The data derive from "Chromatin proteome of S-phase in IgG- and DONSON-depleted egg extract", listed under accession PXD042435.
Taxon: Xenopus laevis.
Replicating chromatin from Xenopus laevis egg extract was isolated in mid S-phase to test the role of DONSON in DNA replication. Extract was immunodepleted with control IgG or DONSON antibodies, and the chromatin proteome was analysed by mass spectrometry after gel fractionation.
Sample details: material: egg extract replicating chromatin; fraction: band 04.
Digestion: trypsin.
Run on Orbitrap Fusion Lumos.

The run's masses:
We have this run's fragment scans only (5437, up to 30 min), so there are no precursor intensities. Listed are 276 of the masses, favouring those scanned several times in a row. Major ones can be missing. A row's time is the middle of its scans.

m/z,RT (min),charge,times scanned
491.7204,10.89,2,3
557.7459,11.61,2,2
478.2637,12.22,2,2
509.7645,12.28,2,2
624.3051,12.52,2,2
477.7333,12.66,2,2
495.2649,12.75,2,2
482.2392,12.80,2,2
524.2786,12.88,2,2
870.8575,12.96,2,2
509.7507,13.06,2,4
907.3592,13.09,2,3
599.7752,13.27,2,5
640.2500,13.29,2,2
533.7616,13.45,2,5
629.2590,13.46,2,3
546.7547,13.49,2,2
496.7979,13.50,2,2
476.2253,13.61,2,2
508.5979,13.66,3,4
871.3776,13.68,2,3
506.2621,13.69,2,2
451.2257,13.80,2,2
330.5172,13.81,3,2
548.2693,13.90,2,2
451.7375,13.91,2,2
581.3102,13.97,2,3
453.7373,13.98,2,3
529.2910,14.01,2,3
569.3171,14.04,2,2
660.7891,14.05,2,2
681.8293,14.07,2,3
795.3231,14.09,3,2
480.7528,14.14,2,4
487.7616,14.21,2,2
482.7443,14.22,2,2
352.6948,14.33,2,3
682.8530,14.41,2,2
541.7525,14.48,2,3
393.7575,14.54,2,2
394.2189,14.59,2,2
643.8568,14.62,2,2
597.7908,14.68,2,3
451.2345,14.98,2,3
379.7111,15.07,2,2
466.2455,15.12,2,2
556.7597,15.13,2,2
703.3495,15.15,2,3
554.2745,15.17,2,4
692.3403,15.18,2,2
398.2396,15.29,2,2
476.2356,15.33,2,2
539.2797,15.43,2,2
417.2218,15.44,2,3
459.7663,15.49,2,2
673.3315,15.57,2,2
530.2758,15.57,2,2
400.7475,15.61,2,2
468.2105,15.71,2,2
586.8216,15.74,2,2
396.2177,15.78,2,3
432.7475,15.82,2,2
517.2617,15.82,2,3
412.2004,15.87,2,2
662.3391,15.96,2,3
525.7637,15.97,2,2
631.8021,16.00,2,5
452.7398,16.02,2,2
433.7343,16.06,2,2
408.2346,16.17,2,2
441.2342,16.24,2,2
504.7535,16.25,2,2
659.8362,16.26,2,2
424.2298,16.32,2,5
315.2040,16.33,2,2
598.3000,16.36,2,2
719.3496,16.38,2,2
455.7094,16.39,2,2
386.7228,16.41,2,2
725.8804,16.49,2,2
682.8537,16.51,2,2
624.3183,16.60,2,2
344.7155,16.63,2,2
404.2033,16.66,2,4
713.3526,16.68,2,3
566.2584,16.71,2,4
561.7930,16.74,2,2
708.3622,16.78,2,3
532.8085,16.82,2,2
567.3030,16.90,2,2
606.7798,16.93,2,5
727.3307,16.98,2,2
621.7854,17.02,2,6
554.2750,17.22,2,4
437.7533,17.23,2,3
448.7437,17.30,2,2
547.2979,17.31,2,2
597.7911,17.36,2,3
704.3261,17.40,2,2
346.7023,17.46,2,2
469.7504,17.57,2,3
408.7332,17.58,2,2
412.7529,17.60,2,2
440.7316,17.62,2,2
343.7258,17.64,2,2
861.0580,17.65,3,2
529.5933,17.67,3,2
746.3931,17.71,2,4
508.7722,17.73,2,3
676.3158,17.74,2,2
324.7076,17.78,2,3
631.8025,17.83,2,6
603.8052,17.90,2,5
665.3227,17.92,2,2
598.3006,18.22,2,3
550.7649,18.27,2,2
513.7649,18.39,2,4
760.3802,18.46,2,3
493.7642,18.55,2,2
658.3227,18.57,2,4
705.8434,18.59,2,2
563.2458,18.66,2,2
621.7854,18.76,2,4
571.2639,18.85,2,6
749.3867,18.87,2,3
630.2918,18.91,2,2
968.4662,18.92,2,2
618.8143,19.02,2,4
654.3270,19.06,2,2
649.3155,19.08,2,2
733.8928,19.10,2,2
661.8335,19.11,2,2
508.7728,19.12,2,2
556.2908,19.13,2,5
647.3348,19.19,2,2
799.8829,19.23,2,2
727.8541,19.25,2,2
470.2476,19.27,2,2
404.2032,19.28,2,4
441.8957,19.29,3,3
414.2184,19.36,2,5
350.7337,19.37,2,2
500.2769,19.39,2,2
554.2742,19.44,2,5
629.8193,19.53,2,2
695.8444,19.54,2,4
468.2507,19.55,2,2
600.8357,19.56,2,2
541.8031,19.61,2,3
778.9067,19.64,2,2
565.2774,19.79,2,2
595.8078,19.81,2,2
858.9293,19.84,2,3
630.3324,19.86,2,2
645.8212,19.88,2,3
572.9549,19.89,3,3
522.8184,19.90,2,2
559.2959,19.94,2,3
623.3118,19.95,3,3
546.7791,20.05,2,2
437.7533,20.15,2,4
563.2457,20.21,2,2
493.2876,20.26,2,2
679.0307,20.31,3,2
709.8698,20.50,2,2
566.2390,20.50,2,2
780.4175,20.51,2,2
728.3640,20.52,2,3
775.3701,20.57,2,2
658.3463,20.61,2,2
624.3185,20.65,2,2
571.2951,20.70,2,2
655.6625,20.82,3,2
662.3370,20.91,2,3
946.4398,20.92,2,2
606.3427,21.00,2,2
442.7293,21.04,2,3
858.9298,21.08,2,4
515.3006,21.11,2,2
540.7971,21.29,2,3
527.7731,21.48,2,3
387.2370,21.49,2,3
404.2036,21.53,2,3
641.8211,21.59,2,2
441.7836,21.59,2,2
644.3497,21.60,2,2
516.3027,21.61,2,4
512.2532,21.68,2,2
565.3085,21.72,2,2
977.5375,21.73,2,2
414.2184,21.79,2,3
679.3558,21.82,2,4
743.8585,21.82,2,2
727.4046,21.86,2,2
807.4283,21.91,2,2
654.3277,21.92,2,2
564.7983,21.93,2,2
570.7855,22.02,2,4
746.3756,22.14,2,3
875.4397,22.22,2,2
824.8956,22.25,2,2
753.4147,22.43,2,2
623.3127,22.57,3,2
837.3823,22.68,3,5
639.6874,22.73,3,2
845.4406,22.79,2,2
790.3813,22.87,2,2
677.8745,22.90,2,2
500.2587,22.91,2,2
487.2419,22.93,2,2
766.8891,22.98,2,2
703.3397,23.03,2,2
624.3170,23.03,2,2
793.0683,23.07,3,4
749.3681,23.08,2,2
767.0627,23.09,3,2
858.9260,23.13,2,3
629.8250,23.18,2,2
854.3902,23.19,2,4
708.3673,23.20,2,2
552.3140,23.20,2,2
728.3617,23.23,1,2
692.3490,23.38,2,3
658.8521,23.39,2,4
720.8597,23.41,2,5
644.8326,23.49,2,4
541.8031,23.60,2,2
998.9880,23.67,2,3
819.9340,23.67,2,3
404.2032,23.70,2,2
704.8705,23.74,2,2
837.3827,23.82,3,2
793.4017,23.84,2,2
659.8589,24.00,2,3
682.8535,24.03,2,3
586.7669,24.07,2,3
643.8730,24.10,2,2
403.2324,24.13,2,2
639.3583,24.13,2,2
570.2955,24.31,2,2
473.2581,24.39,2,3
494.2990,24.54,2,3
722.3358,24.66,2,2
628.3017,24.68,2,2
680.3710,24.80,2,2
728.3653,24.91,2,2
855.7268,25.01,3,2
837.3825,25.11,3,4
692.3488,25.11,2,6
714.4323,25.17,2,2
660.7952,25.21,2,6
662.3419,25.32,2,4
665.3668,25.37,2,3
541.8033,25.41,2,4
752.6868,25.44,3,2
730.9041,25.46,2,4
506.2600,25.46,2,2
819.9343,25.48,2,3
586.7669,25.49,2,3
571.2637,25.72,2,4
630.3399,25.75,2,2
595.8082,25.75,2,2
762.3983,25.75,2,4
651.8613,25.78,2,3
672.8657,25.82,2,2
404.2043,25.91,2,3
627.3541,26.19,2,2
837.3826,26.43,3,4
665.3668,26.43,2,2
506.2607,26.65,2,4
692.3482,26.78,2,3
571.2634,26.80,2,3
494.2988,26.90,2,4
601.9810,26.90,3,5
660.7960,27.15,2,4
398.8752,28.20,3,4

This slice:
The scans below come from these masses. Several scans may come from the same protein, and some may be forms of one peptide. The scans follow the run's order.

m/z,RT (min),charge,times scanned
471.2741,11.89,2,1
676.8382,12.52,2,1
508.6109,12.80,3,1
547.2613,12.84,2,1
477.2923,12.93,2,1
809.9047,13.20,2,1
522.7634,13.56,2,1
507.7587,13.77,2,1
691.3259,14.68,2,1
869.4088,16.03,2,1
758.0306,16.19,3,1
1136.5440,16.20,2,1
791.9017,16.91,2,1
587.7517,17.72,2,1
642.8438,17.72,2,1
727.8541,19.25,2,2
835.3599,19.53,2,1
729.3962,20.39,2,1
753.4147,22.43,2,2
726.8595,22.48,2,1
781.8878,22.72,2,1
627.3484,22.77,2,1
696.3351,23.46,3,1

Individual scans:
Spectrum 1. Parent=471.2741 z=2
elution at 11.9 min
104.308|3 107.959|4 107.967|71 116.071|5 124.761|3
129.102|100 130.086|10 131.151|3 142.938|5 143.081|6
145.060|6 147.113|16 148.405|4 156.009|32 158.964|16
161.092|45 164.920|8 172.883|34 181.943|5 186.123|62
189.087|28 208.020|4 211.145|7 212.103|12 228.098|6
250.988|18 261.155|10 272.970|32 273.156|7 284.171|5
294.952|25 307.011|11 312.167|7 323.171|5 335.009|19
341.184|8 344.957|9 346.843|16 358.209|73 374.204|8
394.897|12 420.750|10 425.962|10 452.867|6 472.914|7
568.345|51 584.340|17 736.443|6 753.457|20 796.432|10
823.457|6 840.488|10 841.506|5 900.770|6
Interpretation: TSGKPLPNK
Confidence: 0.99
Could also be: -
From: Bromodomain adjacent to zinc finger domain protein 1A (baz1a.L, A0A1L8FAQ0)
Peak assignments: 129.102: y1-H2O | 358.209: y3 | 568.345: y5 | 161.092: a2 | 189.087: b2 | 753.457: y7 | 584.340: b6 | 147.113: y1 | 840.488: y8 | 130.086: y1-NH3 | 420.750: y8^2 | 261.155: y2 | 341.184: y3-NH3 | 374.204: b4 | 273.156: int(SGK) | 228.098: b3-H2O | 823.457: y8-NH3

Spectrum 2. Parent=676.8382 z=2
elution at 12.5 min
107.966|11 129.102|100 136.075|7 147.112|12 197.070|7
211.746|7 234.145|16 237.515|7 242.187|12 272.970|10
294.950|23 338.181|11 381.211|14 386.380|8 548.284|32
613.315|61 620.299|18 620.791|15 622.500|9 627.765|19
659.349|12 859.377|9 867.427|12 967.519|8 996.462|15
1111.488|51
Interpretation: LKDEENKDFSK
Confidence: 0.99
Could also be: -
From: a variant or close relative of Bromodomain adjacent to zinc finger domain protein 1A (baz1a.L, A0A1L8FAQ0)
Peak assignments: 129.102: y1-H2O | 1111.488: y9 | 620.299: y10^2 | 234.145: y2 | 996.462: y8 | 381.211: y3 | 867.427: y7 | 147.112: y1 | 242.187: b2

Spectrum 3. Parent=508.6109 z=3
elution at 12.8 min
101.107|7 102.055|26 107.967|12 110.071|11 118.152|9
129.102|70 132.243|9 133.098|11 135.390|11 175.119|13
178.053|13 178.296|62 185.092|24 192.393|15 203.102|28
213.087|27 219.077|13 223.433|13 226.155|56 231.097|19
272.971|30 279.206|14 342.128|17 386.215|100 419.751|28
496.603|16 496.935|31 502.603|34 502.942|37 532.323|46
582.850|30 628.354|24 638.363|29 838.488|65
Interpretation: ETETPKPINKPNR
Confidence: 0.99
Could also be: -
From: a variant or close relative of Bromodomain adjacent to zinc finger domain protein 1A (baz1a.L, A0A1L8FAQ0)
Peak assignments: 386.215: y3 | 838.488: y7 | 226.155: int(PK) | 532.323: y9^2 | 502.942: precursor-NH3^3 | 502.603: precursor-H2O^3 | 582.850: y10^2 | 638.363: y11-H2O^2 | 203.102: a2 | 419.751: y7^2 | 213.087: b2-H2O | 102.055: a1 | 628.354: y5 | 231.097: b2 | 342.128: b3-H2O | 175.119: y1 | 101.107: immonium K

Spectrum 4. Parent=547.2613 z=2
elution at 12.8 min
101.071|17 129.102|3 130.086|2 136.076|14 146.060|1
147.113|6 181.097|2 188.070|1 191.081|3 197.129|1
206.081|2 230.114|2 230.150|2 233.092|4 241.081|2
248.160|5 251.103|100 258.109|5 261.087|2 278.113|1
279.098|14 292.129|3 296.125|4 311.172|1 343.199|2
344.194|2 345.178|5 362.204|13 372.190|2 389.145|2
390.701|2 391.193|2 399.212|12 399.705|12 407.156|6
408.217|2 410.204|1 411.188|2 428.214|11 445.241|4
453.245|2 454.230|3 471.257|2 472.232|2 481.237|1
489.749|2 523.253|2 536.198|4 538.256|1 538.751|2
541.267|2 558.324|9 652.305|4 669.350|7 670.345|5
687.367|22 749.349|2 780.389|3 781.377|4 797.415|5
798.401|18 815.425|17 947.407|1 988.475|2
Interpretation: no confident match

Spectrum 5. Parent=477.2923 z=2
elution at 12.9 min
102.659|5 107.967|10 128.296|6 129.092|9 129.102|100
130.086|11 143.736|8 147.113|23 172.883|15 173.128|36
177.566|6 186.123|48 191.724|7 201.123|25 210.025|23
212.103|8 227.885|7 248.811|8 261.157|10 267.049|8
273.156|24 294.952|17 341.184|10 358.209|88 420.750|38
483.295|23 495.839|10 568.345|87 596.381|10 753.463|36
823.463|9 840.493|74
Interpretation: ISGKPLPNK
Confidence: 0.99
Could also be: -
From: a variant or close relative of Bromodomain adjacent to zinc finger domain protein 1A (baz1a.L, A0A1L8FAQ0)
Peak assignments: 129.102: y1-H2O | 358.209: y3 | 568.345: y5 | 840.493: y8 | 186.123: int(GK) | 420.750: y8^2 | 753.463: y7 | 173.128: a2 | 201.123: b2 | 273.156: int(SGK) | 483.295: b5 | 147.113: y1 | 130.086: y1-NH3 | 261.157: y2 | 596.381: b6 | 341.184: y3-NH3 | 823.463: y8-NH3 | 212.103: int(PN)

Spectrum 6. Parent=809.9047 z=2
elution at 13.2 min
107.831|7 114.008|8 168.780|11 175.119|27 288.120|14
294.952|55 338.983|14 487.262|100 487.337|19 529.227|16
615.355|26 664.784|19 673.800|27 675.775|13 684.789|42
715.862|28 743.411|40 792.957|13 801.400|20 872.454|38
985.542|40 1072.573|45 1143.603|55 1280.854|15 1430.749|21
Interpretation: STGTEASLEQKPSQR
Confidence: 0.99
Could also be: -
From: Zinc finger MYM-type protein 3 (zmym3.L, A0A1L8F6Y9)
Peak assignments: 487.262: y4 | 1143.603: y10 | 1072.573: y9 | 743.411: y6 | 985.542: y8 | 872.454: y7 | 715.862: y13^2 | 175.119: y1 | 615.355: y5 | 801.400: precursor-NH3^2 | 529.227: b6-H2O | 288.120: int(GTE)

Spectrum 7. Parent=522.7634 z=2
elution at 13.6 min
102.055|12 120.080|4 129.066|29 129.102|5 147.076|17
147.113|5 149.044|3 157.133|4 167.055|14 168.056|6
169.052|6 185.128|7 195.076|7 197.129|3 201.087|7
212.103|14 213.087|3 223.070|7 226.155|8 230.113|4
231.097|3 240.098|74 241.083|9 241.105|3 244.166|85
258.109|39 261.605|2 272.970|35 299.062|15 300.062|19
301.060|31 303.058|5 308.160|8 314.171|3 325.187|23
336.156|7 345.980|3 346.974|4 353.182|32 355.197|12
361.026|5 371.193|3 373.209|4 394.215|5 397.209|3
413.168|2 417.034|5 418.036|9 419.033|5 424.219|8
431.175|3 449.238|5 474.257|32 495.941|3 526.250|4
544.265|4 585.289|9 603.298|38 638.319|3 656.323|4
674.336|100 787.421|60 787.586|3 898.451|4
Interpretation: EQIAETEPK
Confidence: 0.99
Could also be: -
From: Bromodomain adjacent to zinc finger domain protein 1A (baz1a.L, A0A1L8FAQ0)
Peak assignments: 674.336: y6 | 244.166: y2 | 240.098: b2-H2O | 787.421: y7 | 258.109: b2 | 603.298: y5 | 474.257: y4 | 353.182: b3-H2O | 102.055: a1 | 355.197: y3-H2O | 585.289: y5-H2O | 241.083: b2-NH3 | 424.219: b4-H2O | 226.155: y2-H2O | 185.128: int(IA) | 201.087: int(AE) | 129.102: y1-H2O | 394.215: y7^2 | 147.113: y1 | 449.238: y8-H2O^2 | 157.133: int(IA-CO) | 373.209: y3 | 898.451: y8-NH3 | 656.323: y6-H2O | 230.113: a2 | 213.087: int(ET-H2O) | 314.171: int(IAE) | 231.097: int(ET) | 431.175: int(AETE) | 371.193: b3

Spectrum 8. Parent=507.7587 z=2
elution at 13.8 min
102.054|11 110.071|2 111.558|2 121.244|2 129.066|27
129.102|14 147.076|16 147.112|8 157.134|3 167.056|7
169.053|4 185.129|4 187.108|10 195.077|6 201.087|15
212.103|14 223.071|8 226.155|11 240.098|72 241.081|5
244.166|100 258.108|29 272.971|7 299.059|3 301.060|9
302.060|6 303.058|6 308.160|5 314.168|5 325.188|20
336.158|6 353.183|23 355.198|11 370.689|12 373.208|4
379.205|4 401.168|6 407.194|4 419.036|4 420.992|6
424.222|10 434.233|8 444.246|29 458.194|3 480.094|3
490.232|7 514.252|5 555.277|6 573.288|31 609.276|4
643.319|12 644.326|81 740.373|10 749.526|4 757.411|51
Interpretation: EQIAEAEPK
Confidence: 0.99
Could also be: -
From: a variant or close relative of Bromodomain adjacent to zinc finger domain protein 1A (baz1a.L, A0A1L8FAQ0)
Peak assignments: 244.166: y2 | 644.326: y6 | 240.098: b2-H2O | 757.411: y7 | 573.288: y5 | 444.246: y4 | 258.108: b2 | 353.183: b3-H2O | 201.087: int(AE) | 129.102: y1-H2O | 355.198: y3-H2O | 102.054: a1 | 226.155: y2-H2O | 424.222: b4-H2O | 147.112: y1 | 434.233: y8-H2O^2 | 555.277: y5-H2O | 401.168: int(AEAE) | 241.081: b2-NH3 | 185.129: int(IA) | 379.205: y7^2 | 373.208: y3 | 157.134: int(IA-CO)

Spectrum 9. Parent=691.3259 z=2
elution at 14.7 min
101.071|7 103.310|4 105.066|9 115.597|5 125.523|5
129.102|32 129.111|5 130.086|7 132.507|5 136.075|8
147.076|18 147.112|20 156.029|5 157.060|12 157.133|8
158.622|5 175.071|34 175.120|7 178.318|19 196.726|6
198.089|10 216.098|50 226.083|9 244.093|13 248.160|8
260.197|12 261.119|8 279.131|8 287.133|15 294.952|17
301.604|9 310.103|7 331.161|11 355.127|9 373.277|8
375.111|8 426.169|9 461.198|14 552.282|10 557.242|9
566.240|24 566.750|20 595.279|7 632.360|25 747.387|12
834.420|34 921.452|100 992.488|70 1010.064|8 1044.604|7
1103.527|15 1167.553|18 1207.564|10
Interpretation: SSSQASSDSGDIIK
Confidence: 0.99
Could also be: -
From: Zinc finger MYM-type protein 3 (zmym3.L, A0A1L8F6Y9)
Peak assignments: 921.452: y9 | 992.488: y10 | 216.098: int(SQ) | 175.071: b2 | 834.420: y8 | 129.102: y1-H2O | 632.360: y6 | 147.112: y1 | 147.076: a2 | 1103.527: y11-NH3 | 287.133: int(SQA) | 461.198: b5 | 244.093: b3-H2O | 260.197: y2 | 747.387: y7 | 157.060: b2-H2O | 198.089: int(SQ-H2O) | 373.277: y3 | 375.111: int(DSGD) | 130.086: y1-NH3 | 101.071: immonium Q

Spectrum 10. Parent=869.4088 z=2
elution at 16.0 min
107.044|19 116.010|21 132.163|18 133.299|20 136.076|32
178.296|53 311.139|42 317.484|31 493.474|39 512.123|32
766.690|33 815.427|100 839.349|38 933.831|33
Interpretation: FYNQQNQPNLDTQK
Confidence: 0.60
Could also be: none of these [0.40]
From: Zinc finger MYM-type protein 3 (zmym3.L, A0A1L8F6Y9), if the peptide is right
Peak assignments: 815.427: y7 | 311.139: b2 | 136.076: immonium Y

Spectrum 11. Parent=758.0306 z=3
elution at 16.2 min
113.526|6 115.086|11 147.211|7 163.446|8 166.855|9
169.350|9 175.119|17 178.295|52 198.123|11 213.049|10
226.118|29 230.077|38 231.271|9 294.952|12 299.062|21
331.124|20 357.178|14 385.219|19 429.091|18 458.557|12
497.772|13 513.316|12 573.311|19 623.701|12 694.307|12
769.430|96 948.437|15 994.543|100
Interpretation: NDTPSATSTSTNTPQPVNNAVR
Confidence: 0.90
Could also be: -
From: a variant or close relative of Bromodomain adjacent to zinc finger domain protein 1A (baz1a.L, A0A1L8FAQ0)
Peak assignments: 994.543: y9 | 769.430: y7 | 230.077: b2 | 226.118: int(PQ) | 331.124: b3 | 385.219: y7^2 | 573.311: y5 | 175.119: y1 | 357.178: int(TPSA) | 497.772: y9^2 | 198.123: int(PQ-CO) | 213.049: b2-NH3

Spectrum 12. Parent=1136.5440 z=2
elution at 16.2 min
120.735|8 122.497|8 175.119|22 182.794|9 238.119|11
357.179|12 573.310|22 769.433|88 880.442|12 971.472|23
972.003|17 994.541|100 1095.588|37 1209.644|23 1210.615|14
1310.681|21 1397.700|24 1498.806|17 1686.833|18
The same neutral mass as scan 11, at another charge and at about the same time. The peaks in common include scan 11's y1, y5, y7 and y9.
Interpretation: NDTPSATSTSTNTPQPVNNAVR
Confidence: 0.90
Could also be: -
From: a variant or close relative of Bromodomain adjacent to zinc finger domain protein 1A (baz1a.L, A0A1L8FAQ0)
Peak assignments: 994.541: y9 | 769.433: y7 | 1095.588: y10 | 1397.700: y13 | 1209.644: y11 | 971.472: y19^2 | 573.310: y5 | 175.119: y1 | 1310.681: y12 | 1686.833: y16 | 357.179: int(TPSA)

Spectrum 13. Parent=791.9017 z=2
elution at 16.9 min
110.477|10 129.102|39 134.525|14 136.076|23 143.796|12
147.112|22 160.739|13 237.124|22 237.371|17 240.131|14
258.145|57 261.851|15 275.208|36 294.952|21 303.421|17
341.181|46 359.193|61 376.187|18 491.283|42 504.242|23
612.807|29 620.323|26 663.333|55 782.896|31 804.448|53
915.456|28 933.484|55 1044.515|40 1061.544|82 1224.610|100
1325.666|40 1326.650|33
Interpretation: SGLTYQEALESEKK
Confidence: 0.99
Could also be: -
From: Bromodomain adjacent to zinc finger domain protein 1A (baz1a.L, A0A1L8FAQ0)
Peak assignments: 1224.610: y10 | 1061.544: y9 | 359.193: b4 | 258.145: b3 | 663.333: y11^2 | 933.484: y8 | 804.448: y7 | 341.181: b4-H2O | 491.283: y4 | 1044.515: y9-NH3 | 1325.666: y11 | 129.102: y1-H2O | 275.208: y2 | 782.896: precursor-H2O^2 | 612.807: y10^2 | 620.323: y5 | 504.242: b5-H2O | 136.076: immonium Y | 147.112: y1

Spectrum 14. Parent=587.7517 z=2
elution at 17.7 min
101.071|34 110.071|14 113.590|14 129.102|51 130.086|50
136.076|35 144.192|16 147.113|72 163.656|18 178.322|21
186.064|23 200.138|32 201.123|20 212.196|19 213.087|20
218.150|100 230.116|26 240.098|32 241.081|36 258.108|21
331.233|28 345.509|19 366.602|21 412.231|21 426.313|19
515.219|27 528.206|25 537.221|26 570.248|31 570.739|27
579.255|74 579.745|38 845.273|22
Interpretation: unknown

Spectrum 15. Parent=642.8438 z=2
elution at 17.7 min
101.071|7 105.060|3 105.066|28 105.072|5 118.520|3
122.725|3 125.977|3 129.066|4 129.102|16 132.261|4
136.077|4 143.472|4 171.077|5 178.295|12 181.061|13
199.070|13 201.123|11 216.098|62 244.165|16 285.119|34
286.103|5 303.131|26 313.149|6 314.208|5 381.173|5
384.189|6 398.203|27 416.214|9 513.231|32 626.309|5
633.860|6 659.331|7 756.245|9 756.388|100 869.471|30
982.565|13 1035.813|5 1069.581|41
Interpretation: SQSLLPSQAEPK
Confidence: 0.99
Could also be: -
From: a variant or close relative of Bromodomain adjacent to zinc finger domain protein 1A (baz1a.L, A0A1L8FAQ0)
Peak assignments: 756.388: y7 | 216.098: b2 | 1069.581: y10 | 285.119: b3-H2O | 513.231: int(PSQAE) | 869.471: y8 | 398.203: b4-H2O | 303.131: b3 | 244.165: y2 | 129.102: y1-H2O | 199.070: b2-NH3 | 982.565: y9 | 201.123: int(SL) | 416.214: b4 | 101.071: immonium Q | 659.331: y6 | 313.149: int(PSQ) | 384.189: int(PSQA) | 314.208: int(SLL) | 286.103: b3-NH3

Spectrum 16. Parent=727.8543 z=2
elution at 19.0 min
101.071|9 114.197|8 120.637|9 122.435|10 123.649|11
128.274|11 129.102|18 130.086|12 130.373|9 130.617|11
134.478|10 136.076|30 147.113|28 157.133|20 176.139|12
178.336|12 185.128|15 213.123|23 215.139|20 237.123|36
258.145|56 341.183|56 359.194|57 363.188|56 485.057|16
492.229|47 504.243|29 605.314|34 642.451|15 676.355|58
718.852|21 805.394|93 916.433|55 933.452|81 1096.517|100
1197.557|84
Relative to scan 13, this peptide measures about 128.09 Da lighter. Recurring here: that scan's b3, b4 and y1. Shifted by that mass: that scan's y4 to 363.188 (y3 here), y5 to 492.229 (y4 here), y7 to 676.355 (y6 here), y8 to 805.394 (y7 here), y9 to 933.452 (y8 here).
Interpretation: SGLTYQEALESEK
Confidence: 0.99
Could also be: -
From: Bromodomain adjacent to zinc finger domain protein 1A (baz1a.L, A0A1L8FAQ0)
Peak assignments: 1096.517: y9 | 805.394: y7 | 1197.557: y10 | 933.452: y8 | 676.355: y6 | 359.194: b4 | 363.188: y3 | 341.183: b4-H2O | 258.145: b3 | 916.433: y8-NH3 | 492.229: y4 | 605.314: y5 | 136.076: immonium Y | 504.243: b5-H2O | 147.113: y1 | 718.852: precursor-H2O^2 | 215.139: int(LT) | 157.133: int(AL-CO) | 129.102: y1-H2O | 185.128: int(AL) | 130.086: y1-NH3 | 101.071: immonium Q

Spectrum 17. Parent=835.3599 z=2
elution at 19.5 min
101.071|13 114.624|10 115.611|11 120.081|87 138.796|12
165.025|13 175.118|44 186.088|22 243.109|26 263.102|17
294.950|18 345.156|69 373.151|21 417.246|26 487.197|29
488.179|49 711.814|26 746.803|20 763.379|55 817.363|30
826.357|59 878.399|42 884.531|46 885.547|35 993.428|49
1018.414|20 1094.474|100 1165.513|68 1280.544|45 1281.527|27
Interpretation: QGGFDATDDSC[+57.0215]VELR
Confidence: 0.99
Could also be: -
From: a variant or close relative of Bromodomain adjacent to zinc finger domain protein 1A (baz1a.L, A0A1L8FAQ0)
Peak assignments: 1094.474: y9 | 120.081: immonium F | 1165.513: y10 | 826.357: precursor-H2O^2 | 763.379: y6 | 993.428: y8 | 488.179: b5-NH3 | 1280.544: y11 | 175.118: y1 | 878.399: y7 | 487.197: b5-H2O | 243.109: b3 | 417.246: y3 | 186.088: b2 | 373.151: b4-NH3 | 263.102: int(FD) | 101.071: a1

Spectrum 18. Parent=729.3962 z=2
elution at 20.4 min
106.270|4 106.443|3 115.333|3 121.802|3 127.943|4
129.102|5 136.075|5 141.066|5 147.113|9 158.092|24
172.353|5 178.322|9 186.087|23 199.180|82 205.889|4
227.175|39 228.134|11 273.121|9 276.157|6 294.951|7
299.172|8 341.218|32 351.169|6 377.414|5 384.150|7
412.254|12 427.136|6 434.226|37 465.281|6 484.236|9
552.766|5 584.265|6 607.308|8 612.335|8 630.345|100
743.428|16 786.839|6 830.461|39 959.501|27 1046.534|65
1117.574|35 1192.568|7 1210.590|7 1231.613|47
Interpretation: LLNASESLPVSAEK
Confidence: 0.99
Could also be: -
From: a variant or close relative of Bromodomain adjacent to zinc finger domain protein 1A (baz1a.L, A0A1L8FAQ0)
Peak assignments: 630.345: y6 | 199.180: a2 | 1046.534: y10 | 1231.613: y12 | 227.175: b2 | 830.461: y8 | 434.226: y4 | 1117.574: y11 | 341.218: b3 | 959.501: y9 | 158.092: int(NA-CO) | 186.087: int(NA) | 743.428: y7 | 412.254: b4 | 228.134: int(LN) | 147.113: y1 | 273.121: int(NAS) | 299.172: int(LNA) | 607.308: y12-H2O^2 | 612.335: y6-H2O | 276.157: y2 | 129.102: y1-H2O

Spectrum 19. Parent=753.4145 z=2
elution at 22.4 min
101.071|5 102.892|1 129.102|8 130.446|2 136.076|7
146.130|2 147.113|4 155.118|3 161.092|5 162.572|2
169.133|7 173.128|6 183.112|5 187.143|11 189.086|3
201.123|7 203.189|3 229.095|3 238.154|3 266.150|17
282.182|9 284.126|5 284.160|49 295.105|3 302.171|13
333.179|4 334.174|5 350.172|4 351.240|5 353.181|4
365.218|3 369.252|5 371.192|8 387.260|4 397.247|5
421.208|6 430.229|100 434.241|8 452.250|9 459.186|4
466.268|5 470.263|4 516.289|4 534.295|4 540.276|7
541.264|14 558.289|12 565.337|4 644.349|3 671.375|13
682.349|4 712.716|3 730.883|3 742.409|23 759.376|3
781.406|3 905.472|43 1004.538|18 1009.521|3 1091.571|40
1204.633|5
Interpretation: LSTISVYALQPGEK
Confidence: 0.99
Could also be: -
From: a variant or close relative of Bromodomain adjacent to zinc finger domain protein 1A (baz1a.L, A0A1L8FAQ0)
Peak assignments: 430.229: y4 | 284.160: b3-H2O | 905.472: y8 | 1091.571: y10 | 742.409: y7 | 1004.538: y9 | 541.264: y5-NH3 | 302.171: b3 | 671.375: y6 | 558.289: y5 | 129.102: y1-H2O | 540.276: y5-H2O | 201.123: b2 | 136.076: immonium Y | 421.208: int(SVYA) | 173.128: a2 | 101.071: immonium Q | 284.126: int(PGE) | 183.112: b2-H2O | 397.247: b4-H2O | 161.092: int(ST-CO) | 334.174: int(VYA) | 333.179: y3 | 147.113: y1 | 350.172: int(SVY) | 189.086: int(ST) | 644.349: y12-H2O^2

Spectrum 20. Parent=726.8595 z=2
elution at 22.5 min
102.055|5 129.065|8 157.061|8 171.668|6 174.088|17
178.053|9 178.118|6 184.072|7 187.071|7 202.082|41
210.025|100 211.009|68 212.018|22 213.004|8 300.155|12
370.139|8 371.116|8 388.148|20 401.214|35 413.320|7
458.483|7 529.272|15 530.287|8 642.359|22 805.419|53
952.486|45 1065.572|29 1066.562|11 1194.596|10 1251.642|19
Interpretation: NSGELFYLQPER
Confidence: 0.99
Could also be: -
From: Zinc finger MYM-type protein 3 (zmym3.L, A0A1L8F6Y9)
Peak assignments: 805.419: y6 | 952.486: y7 | 202.082: b2 | 401.214: y3 | 1065.572: y8 | 642.359: y5 | 388.148: b4 | 1251.642: y10 | 174.088: a2 | 529.272: y4 | 300.155: int(GEL) | 371.116: b4-NH3 | 370.139: b4-H2O | 187.071: int(GE) | 184.072: b2-H2O | 102.055: immonium E

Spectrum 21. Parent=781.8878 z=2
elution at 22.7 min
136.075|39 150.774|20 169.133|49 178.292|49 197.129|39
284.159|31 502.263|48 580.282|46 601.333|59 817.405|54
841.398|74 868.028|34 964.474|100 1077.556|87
Interpretation: SDSPVLFTDVPTER
Confidence: 0.90
Could also be: -
From: protein-serine/threonine phosphatase (XELAEV_18011670mg, A0A974HXE9)
Peak assignments: 964.474: y8 | 1077.556: y9 | 601.333: y5 | 817.405: y7 | 169.133: int(PV-CO) | 502.263: y4 | 197.129: int(PV) | 284.159: int(SPV)

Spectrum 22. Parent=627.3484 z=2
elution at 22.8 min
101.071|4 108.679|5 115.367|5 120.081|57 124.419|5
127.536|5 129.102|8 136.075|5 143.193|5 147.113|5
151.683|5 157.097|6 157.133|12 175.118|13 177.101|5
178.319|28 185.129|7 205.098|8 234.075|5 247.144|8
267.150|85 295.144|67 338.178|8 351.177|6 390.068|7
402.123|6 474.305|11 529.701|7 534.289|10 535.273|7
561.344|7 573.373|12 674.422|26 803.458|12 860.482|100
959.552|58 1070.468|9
Interpretation: FFVGETVTVVR
Confidence: 0.99
Could also be: -
From: Bromodomain adjacent to zinc finger domain protein 1A (baz1a.L, A0A1L8FAQ0)
Peak assignments: 860.482: y8 | 267.150: a2 | 295.144: b2 | 959.552: y9 | 120.081: immonium F | 674.422: y6 | 175.118: y1 | 803.458: y7 | 573.373: y5 | 474.305: y4 | 129.102: int(VG-CO) | 247.144: int(FV) | 157.097: int(VG)

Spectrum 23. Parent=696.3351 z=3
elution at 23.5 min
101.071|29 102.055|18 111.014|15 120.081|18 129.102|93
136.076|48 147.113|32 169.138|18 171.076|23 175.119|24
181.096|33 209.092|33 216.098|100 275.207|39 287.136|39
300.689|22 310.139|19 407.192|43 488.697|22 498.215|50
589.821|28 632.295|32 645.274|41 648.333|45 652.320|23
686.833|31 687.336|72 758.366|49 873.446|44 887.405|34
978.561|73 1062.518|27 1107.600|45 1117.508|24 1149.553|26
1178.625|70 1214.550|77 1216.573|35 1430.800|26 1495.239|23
Interpretation: QPPPPDLQPTEELFYC[+57.0215]R
Confidence: 0.99
Could also be: -
From: Bromodomain adjacent to zinc finger domain protein 1A (baz1a.L, A0A1L8FAQ0)
Peak assignments: 1214.550: y9 | 498.215: y3 | 758.366: y5 | 136.076: immonium Y | 648.333: int(PPPDLQ) | 873.446: b8 | 407.192: int(PPPD) | 645.274: y4 | 887.405: y6 | 209.092: b2-NH3 | 632.295: b6 | 101.071: a1 | 1117.508: y8 | 175.119: y1 | 310.139: int(PPD) | 102.055: immonium E | 120.081: immonium F

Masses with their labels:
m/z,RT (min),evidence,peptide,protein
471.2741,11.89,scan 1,TSGKPLPNK,baz1a.L
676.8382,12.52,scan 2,LKDEENKDFSK,a variant or close relative of baz1a.L
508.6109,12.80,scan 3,ETETPKPINKPNR,a variant or close relative of baz1a.L
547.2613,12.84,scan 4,not assigned,-
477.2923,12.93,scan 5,ISGKPLPNK,a variant or close relative of baz1a.L
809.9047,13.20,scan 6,STGTEASLEQKPSQR,zmym3.L
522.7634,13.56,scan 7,EQIAETEPK,baz1a.L
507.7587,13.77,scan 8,EQIAEAEPK,a variant or close relative of baz1a.L
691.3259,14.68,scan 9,SSSQASSDSGDIIK,zmym3.L
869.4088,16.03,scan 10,FYNQQNQPNLDTQK (uncertain),"zmym3.L, if the peptide is right"
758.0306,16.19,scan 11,NDTPSATSTSTNTPQPVNNAVR,a variant or close relative of baz1a.L
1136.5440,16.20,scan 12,NDTPSATSTSTNTPQPVNNAVR,a variant or close relative of baz1a.L
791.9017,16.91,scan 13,SGLTYQEALESEKK,baz1a.L
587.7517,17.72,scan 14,not assigned,-
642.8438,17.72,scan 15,SQSLLPSQAEPK,a variant or close relative of baz1a.L
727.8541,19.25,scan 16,SGLTYQEALESEK,baz1a.L
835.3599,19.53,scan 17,QGGFDATDDSC[+57.0215]VELR,a variant or close relative of baz1a.L
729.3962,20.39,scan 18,LLNASESLPVSAEK,a variant or close relative of baz1a.L
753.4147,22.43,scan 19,LSTISVYALQPGEK,a variant or close relative of baz1a.L
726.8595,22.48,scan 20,NSGELFYLQPER,zmym3.L
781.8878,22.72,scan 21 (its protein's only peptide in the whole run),SDSPVLFTDVPTER,protein-serine/threonine phosphatase (A0A974HXE9) (rests on one peptide)
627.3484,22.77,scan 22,FFVGETVTVVR,baz1a.L
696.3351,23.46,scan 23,QPPPPDLQPTEELFYC[+57.0215]R,baz1a.L

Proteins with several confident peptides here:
- Scans 1, 2, 3, 5, 7, 8, 11, 12, 13, 15, 16, 17, 18, 19, 22 and 23: 15 peptides of Bromodomain adjacent to zinc finger domain protein 1A (baz1a.L, A0A1L8FAQ0) or of its close relatives.
- Scans 6, 9 and 20: 3 peptides of Zinc finger MYM-type protein 3 (zmym3.L, A0A1L8F6Y9). These scans cover residues 176-190, 342-355 and 1248-1259 of its 1307 residues. Scan 10 may belong here too.